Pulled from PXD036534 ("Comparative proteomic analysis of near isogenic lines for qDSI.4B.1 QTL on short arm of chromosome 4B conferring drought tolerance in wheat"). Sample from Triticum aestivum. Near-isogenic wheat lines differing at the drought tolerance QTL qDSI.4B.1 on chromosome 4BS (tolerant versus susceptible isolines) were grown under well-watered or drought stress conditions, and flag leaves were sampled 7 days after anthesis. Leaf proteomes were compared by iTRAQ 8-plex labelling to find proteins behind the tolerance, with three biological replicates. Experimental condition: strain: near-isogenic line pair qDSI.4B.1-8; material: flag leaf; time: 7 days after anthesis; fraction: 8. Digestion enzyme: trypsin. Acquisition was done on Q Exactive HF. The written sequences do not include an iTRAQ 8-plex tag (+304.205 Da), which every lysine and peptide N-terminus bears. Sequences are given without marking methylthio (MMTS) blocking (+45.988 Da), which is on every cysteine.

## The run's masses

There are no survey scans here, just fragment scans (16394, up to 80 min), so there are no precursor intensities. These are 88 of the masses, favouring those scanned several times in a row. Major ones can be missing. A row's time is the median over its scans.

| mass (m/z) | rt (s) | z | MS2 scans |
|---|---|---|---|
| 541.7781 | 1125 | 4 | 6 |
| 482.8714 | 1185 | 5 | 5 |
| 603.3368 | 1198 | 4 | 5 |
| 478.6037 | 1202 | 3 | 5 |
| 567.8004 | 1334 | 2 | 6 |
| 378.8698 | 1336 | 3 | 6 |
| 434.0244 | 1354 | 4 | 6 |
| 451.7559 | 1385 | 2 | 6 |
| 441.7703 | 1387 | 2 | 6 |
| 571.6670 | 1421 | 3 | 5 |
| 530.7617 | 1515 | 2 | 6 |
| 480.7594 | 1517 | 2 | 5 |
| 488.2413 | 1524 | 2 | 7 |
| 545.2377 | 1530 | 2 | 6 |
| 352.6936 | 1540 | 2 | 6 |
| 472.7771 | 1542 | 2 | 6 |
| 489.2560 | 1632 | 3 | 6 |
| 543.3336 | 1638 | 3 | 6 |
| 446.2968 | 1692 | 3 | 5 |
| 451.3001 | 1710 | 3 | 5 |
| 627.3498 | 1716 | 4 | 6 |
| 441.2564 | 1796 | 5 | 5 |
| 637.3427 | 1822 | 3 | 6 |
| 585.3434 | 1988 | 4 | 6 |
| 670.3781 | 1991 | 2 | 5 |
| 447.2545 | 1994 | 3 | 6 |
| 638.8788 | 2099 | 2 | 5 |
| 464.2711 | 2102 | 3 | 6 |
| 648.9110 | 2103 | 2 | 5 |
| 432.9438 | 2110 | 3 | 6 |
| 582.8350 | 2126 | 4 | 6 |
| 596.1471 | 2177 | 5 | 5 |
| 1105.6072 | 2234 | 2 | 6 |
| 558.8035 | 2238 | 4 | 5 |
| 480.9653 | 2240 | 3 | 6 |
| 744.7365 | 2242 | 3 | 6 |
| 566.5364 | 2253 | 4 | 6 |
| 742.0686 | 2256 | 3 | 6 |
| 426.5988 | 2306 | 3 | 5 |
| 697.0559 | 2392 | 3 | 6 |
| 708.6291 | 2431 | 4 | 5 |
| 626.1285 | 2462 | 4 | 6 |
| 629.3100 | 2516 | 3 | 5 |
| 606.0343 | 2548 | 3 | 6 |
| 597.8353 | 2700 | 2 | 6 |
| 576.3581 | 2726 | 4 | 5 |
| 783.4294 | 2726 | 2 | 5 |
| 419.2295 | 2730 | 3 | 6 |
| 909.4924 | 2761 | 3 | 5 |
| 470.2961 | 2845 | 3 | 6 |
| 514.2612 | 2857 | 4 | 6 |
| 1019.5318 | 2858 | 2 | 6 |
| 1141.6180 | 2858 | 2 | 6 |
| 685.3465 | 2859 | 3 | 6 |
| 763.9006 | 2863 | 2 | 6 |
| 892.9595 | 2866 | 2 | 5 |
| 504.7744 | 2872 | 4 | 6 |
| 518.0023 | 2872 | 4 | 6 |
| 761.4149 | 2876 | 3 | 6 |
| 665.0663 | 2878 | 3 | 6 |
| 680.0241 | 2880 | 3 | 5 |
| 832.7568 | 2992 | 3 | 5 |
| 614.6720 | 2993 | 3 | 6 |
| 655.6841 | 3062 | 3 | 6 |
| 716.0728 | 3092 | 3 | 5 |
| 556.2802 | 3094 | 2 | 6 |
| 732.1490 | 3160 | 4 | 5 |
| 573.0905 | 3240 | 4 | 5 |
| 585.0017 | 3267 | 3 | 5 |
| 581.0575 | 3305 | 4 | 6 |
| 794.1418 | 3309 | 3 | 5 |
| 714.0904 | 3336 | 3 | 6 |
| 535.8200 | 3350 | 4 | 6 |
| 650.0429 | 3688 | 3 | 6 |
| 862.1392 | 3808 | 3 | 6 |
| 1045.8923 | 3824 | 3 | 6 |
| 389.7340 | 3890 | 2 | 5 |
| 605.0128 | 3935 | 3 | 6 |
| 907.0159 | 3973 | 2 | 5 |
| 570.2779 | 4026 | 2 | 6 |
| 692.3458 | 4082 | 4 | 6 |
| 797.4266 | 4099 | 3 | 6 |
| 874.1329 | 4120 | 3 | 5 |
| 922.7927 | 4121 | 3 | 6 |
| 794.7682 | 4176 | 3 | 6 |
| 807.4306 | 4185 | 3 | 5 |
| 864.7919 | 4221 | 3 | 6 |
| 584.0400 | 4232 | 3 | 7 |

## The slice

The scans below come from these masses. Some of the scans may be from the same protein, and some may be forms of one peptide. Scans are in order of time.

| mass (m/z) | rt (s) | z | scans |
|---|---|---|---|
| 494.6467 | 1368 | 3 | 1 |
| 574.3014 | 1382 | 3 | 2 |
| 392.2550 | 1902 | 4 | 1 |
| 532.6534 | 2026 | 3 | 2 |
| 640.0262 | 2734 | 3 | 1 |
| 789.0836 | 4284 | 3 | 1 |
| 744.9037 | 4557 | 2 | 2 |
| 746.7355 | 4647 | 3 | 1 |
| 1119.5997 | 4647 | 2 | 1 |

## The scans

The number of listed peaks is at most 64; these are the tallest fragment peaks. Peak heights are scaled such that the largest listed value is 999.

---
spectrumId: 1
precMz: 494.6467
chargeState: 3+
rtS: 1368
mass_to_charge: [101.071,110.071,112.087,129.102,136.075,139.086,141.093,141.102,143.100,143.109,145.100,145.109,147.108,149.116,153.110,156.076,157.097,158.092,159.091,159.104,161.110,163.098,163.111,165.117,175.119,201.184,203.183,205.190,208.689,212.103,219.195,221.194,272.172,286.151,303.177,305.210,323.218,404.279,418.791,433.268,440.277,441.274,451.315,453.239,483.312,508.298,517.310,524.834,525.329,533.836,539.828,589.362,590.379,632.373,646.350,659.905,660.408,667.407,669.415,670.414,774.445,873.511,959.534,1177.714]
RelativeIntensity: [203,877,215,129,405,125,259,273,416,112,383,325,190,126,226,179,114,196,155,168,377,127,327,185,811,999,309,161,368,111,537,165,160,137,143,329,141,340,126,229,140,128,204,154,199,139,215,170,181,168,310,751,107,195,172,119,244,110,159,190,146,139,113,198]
Shortlist:
1. VKETLQR (0.99)
Labelled peaks:
mz,ion
101.071,immonium Q
112.087,immonium R-NH3
158.092,y1-NH3
175.119,y1
286.151,y2-NH3
303.177,y2
305.210,intact tag
404.279,b1
418.791,b2^2
483.312,b3^2
517.310,y4
524.834,b4-H2O^2
525.329,b4-NH3^2
533.836,b4^2
539.828,y6^2
590.379,b5^2
646.350,y5

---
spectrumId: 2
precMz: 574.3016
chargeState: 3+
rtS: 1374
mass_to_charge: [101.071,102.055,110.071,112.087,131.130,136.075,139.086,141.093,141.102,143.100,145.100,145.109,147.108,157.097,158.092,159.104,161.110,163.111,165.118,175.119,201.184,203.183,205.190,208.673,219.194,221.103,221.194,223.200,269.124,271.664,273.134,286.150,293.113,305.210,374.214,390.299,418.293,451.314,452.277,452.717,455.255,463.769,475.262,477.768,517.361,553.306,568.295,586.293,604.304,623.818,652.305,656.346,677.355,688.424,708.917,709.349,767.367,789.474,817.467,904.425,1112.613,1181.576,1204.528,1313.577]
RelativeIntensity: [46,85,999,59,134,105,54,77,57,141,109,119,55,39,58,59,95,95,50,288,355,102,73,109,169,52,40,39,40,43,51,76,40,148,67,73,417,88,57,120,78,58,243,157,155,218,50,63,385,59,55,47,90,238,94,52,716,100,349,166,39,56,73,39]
Shortlist:
1. IVGNEHYETAQR (0.99)
Labelled peaks:
mz,ion
101.071,immonium Q
102.055,immonium E
110.071,immonium H
112.087,immonium R-NH3
136.075,immonium Y
157.097,internal-VG
158.092,y1-NH3
175.119,y1
286.150,y2-NH3
293.113,internal-YE
305.210,intact tag
374.214,y3
390.299,a1
418.293,b1
452.717,y7^2
475.262,y4
477.768,b6^2
517.361,b2
568.295,parent-H2O^3
586.293,y5-H2O
604.304,y5
623.818,b8^2
652.305,y11^2
688.424,b4
767.367,y6
789.474,a5
817.467,b5
904.425,y7
1204.528,y10

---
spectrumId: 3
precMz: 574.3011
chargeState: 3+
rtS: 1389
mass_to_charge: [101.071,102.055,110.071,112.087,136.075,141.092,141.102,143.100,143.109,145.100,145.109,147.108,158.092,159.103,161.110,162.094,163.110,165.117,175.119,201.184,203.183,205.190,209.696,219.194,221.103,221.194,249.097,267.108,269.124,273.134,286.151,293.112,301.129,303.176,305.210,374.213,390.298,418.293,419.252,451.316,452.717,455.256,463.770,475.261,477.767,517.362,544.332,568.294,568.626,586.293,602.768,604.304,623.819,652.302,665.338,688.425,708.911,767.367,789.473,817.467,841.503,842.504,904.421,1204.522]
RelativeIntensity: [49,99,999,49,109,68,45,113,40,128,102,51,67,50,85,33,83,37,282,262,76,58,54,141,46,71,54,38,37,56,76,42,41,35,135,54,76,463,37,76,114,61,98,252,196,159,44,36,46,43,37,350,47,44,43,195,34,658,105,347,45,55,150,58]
The same precursor as scan 2 and at about the same time. The peaks in common include that scan's y3, y4, y5, y6, y7, y7^2, y10 and y11^2.
Shortlist:
1. IVGNEHYETAQR (0.99)
Labelled peaks:
mz,ion
101.071,immonium Q
102.055,immonium E
110.071,immonium H
112.087,immonium R-NH3
136.075,immonium Y
158.092,y1-NH3
175.119,y1
249.097,internal-EH-H2O
267.108,internal-EH
273.134,internal-HY-CO
286.151,y2-NH3
293.112,internal-YE
301.129,internal-HY
303.176,y2
305.210,intact tag
374.213,y3
390.298,a1
418.293,b1
452.717,y7^2
475.261,y4
477.767,b6^2
517.362,b2
568.294,parent-H2O^3
568.626,parent-NH3^3
586.293,y5-H2O
602.768,y10^2
604.304,y5
623.819,b8^2
652.302,y11^2
665.338,b9-H2O^2
688.425,b4
767.367,y6
789.473,a5
817.467,b5
904.421,y7
1204.522,y10

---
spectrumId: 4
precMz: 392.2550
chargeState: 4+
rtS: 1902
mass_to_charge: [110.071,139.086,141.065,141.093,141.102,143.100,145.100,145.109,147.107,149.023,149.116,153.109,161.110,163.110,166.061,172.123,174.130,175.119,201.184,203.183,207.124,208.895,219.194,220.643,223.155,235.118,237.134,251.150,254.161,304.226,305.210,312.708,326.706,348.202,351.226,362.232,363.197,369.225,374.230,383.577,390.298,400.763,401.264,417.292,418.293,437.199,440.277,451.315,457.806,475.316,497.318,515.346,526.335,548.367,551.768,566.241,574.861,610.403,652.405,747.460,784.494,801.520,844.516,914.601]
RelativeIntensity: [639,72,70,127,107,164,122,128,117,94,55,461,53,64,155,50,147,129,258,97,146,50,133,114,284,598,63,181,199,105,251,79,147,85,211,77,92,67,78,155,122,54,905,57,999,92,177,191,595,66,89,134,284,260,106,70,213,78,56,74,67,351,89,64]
Shortlist:
1. LPHIPRPK (0.90)
Labelled peaks:
mz,ion
110.071,immonium H
207.124,internal-PH-CO
223.155,internal-HI-CO
235.118,internal-PH
251.150,internal-HI
254.161,internal-PR
305.210,intact tag
326.706,b3^2
348.202,internal-PHI
351.226,y6^3
383.577,y7^3
390.298,a1
401.264,y4^2
418.293,b1
451.315,y1
457.806,y5^2
515.346,b2
526.335,y6^2
548.367,y2
574.861,y7^2
652.405,b3
784.494,y4-NH3
801.520,y4
914.601,y5

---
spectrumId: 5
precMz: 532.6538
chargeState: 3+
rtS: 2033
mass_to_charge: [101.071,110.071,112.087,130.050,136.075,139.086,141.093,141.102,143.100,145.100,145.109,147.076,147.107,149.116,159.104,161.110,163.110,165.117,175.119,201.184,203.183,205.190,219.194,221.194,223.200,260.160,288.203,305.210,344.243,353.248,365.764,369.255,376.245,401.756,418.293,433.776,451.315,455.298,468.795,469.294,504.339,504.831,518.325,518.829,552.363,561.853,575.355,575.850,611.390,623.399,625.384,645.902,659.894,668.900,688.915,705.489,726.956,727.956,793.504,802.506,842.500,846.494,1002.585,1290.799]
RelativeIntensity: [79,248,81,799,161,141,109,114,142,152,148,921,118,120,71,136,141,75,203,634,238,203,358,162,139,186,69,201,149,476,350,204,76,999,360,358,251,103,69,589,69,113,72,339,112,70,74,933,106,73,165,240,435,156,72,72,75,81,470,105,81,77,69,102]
Shortlist: no reliable match

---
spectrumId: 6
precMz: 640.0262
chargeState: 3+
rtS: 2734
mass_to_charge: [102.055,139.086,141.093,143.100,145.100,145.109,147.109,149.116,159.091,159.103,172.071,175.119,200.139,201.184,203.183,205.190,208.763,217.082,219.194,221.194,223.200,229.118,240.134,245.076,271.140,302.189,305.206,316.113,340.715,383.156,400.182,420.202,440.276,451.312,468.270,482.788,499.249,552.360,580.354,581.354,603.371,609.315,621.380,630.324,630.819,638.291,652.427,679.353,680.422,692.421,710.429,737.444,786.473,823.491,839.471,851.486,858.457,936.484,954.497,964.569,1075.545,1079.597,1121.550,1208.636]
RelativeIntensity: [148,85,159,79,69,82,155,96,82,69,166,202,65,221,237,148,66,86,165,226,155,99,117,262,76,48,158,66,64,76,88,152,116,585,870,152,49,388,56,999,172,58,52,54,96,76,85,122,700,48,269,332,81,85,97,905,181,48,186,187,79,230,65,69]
Shortlist:
1. YLVGNIDEASTK (0.99)
Labelled peaks:
mz,ion
102.055,immonium E
172.071,internal-GN
217.082,internal-DE-CO
229.118,internal-ID
245.076,internal-DE
271.140,internal-VGN
316.113,internal-DEA
400.182,internal-GNID
440.276,a1
451.312,y1
468.270,b1
552.360,y2
581.354,b2
621.380,y3-H2O
652.427,a3
680.422,b3
692.421,y4-H2O
710.429,y4
737.444,b4
823.491,a5
839.471,y5
851.486,b5
936.484,y6-H2O
954.497,y6
964.569,b6
1079.597,b7
1208.636,b8

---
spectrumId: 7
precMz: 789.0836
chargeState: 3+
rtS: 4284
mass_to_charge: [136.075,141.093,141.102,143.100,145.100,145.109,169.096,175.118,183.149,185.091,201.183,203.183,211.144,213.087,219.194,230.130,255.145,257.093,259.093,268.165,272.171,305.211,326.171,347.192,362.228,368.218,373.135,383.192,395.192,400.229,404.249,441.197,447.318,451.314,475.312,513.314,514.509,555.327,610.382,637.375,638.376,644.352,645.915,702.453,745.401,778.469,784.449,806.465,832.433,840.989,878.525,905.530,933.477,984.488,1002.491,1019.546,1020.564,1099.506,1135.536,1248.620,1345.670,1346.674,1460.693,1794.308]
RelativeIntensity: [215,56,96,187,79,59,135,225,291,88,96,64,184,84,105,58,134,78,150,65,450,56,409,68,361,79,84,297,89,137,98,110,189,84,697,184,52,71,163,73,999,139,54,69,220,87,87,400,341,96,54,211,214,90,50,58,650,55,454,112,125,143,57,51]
Shortlist:
1. GIYPAVDPLDSTSTMLQPR (0.99)
Labelled peaks:
mz,ion
136.075,immonium Y
141.102,internal-PA-CO
169.096,internal-PA
175.118,y1
183.149,internal-PL-CO
185.091,internal-DP-CO
211.144,internal-PL
213.087,internal-DP
255.145,y2-NH3
268.165,internal-PAV
272.171,y2
305.211,intact tag
326.171,internal-DPL
362.228,b1
383.192,internal-PAVD
400.229,y3
441.197,internal-DPLD
447.318,a2
475.312,b2
513.314,y4
610.382,a3
638.376,b3
644.352,y5
745.401,y6
778.469,a5
806.465,b5
832.433,y7
905.530,b6
933.477,y8
1002.491,y18^2
1020.564,b7
1135.536,y10
1248.620,y11
1345.670,y12
1346.674,y12 13C
1460.693,y13

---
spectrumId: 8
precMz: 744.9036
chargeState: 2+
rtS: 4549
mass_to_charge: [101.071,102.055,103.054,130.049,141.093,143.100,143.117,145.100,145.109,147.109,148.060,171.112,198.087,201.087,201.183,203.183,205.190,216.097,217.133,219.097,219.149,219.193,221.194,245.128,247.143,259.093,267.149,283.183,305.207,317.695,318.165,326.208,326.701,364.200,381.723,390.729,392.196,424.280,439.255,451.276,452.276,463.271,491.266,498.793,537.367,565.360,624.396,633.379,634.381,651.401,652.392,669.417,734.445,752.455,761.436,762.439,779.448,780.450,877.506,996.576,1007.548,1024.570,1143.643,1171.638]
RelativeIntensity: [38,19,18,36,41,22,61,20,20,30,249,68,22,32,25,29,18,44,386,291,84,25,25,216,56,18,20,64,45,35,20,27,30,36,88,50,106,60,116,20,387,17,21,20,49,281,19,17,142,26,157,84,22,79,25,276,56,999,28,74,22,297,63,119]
Shortlist:
1. FLSQPFFVAE (0.99)
Labelled peaks:
mz,ion
101.071,immonium Q
102.055,immonium E
130.049,y1-H2O
143.117,internal-VA-CO
148.060,y1
171.112,internal-VA
198.087,internal-SQ-H2O
201.087,y2-H2O
216.097,internal-SQ
217.133,internal-PF-CO
219.097,y2
219.149,internal-FV-CO
245.128,internal-PF
247.143,internal-FV
318.165,y3
392.196,internal-PFF
424.280,a1
452.276,b1
491.266,internal-PFFV
537.367,a2
565.360,b2
624.396,a3
634.381,b3-H2O
652.392,b3
752.455,a4
762.439,b4-H2O
780.450,b4
877.506,b5
996.576,a6
1007.548,b6-NH3
1024.570,b6
1143.643,a7
1171.638,b7

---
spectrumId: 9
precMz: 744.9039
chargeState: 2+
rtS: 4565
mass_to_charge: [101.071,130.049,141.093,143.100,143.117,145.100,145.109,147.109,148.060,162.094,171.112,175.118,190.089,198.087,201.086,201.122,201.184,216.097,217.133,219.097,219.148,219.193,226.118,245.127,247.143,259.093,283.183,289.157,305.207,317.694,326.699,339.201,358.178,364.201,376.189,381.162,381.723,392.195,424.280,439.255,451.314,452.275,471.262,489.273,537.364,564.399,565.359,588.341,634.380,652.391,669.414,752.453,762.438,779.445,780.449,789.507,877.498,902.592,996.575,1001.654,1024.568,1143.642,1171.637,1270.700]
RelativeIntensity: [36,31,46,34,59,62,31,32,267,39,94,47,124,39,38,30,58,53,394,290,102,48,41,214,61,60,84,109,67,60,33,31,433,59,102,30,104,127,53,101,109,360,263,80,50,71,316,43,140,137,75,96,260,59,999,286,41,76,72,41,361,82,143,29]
The same precursor as scan 8 and at about the same time. Shared peaks include that scan's b2, b3, b4, b5, b6, b7, y1 and y2.
Shortlist:
1. FLSQPFFVAE (0.99)
Labelled peaks:
mz,ion
101.071,immonium Q
130.049,y1-H2O
143.117,internal-VA-CO
148.060,y1
171.112,internal-VA
198.087,internal-SQ-H2O
201.086,y2-H2O
201.122,internal-LS
216.097,internal-SQ
217.133,internal-PF-CO
219.097,y2
219.148,internal-FV-CO
226.118,internal-QP
245.127,internal-PF
247.143,internal-FV
305.207,intact tag
392.195,internal-PFF
424.280,a1
452.275,b1
537.364,a2
565.359,b2
634.380,b3-H2O
652.391,b3
752.453,a4
762.438,b4-H2O
780.449,b4
877.498,b5
996.575,a6
1024.568,b6
1143.642,a7
1171.637,b7
1270.700,b8

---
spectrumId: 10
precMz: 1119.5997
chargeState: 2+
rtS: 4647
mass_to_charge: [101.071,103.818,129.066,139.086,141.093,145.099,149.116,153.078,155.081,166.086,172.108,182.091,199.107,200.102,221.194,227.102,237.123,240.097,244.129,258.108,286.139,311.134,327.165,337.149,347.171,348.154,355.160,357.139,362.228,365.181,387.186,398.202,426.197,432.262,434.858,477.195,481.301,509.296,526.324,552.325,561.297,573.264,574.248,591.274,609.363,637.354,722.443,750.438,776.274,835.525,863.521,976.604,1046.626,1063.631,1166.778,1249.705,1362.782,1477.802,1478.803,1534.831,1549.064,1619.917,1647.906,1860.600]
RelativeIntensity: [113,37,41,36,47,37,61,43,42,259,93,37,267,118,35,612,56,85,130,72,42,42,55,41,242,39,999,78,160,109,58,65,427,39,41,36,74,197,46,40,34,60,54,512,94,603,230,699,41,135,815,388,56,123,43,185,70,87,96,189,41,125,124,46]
Shortlist:
1. GFQLILSGELDGLPEQAF (0.99)
Labelled peaks:
mz,ion
101.071,immonium Q
166.086,y1
172.108,internal-QA-CO
199.107,internal-PE-CO
200.102,internal-QA
227.102,internal-PE
237.123,y2
240.097,internal-EQ-H2O
258.108,internal-EQ
286.139,internal-LDG
337.149,internal-PEQ-H2O
347.171,y3-H2O
348.154,y3-NH3
355.160,internal-PEQ
362.228,b1
365.181,y3
387.186,internal-LSGE
426.197,internal-PEQA
477.195,y4-NH3
481.301,a2
509.296,b2
573.264,y5-H2O
574.248,y5-NH3
591.274,y5
609.363,a3
637.354,b3
722.443,a4
750.438,b4
835.525,a5
863.521,b5
976.604,b6
1046.626,b7-NH3
1063.631,b7
1249.705,b9
1362.782,b10
1477.802,b11
1478.803,b11 13C
1534.831,b12
1619.917,a13
1647.906,b13

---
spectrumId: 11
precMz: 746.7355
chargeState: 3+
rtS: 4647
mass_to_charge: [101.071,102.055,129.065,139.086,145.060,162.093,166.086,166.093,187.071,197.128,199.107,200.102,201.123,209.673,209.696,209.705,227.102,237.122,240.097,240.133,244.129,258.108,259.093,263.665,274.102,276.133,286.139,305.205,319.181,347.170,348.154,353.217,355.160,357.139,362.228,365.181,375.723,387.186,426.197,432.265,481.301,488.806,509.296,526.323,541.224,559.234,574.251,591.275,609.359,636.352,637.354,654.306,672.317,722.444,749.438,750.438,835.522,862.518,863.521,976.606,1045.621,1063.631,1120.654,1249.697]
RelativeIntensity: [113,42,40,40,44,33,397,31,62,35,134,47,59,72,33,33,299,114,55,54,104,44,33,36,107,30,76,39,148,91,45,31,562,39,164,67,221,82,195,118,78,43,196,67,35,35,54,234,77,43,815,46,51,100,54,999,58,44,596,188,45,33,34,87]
The same neutral mass as scan 10, in a different charge state and at about the same time. The peaks in common include scan 10's b5, b6, b7, b9, y1, y2, y3 and y5.
Shortlist:
1. GFQLILSGELDGLPEQAF (0.99)
Labelled peaks:
mz,ion
101.071,immonium Q
102.055,immonium E
145.060,internal-SG
166.086,y1
187.071,internal-GE
199.107,internal-PE-CO
200.102,internal-QA
201.123,internal-LS
227.102,internal-PE
237.122,y2
240.097,internal-EQ-H2O
258.108,internal-EQ
274.102,internal-SGE
276.133,internal-FQ
286.139,internal-LDG
347.170,y3-H2O
348.154,y3-NH3
355.160,internal-PEQ
362.228,b1
365.181,y3
387.186,internal-LSGE
426.197,internal-PEQA
481.301,a2
509.296,b2
574.251,y5-NH3
591.275,y5
609.359,a3
637.354,b3
722.444,a4
750.438,b4
835.522,a5
863.521,b5
976.606,b6
1045.621,b7-H2O
1063.631,b7
1120.654,b8
1249.697,b9

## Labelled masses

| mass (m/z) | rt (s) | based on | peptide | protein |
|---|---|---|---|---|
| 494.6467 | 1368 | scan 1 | VKETLQR | atpB |
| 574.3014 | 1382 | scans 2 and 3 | IVGNEHYETAQR | atpB |
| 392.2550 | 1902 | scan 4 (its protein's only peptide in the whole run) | LPHIPRPK | Ribosomal protein (Q5I7L3) (rests on one peptide) |
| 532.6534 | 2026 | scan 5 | no label | - |
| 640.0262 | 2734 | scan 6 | YLVGNIDEASTK | atpB |
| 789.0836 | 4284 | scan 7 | GIYPAVDPLDSTSTMLQPR | atpB |
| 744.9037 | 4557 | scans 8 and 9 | FLSQPFFVAE | atpB |
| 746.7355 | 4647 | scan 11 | GFQLILSGELDGLPEQAF | atpB |
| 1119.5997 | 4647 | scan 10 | GFQLILSGELDGLPEQAF | atpB |

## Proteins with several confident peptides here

- Scans 1, 2, 3, 6, 7, 8, 9, 10 and 11: 6 peptides of ATP synthase subunit beta, chloroplastic (atpB, P20858). These scans cover residues 360-397, 430-439 and 457-486 of its 498 residues.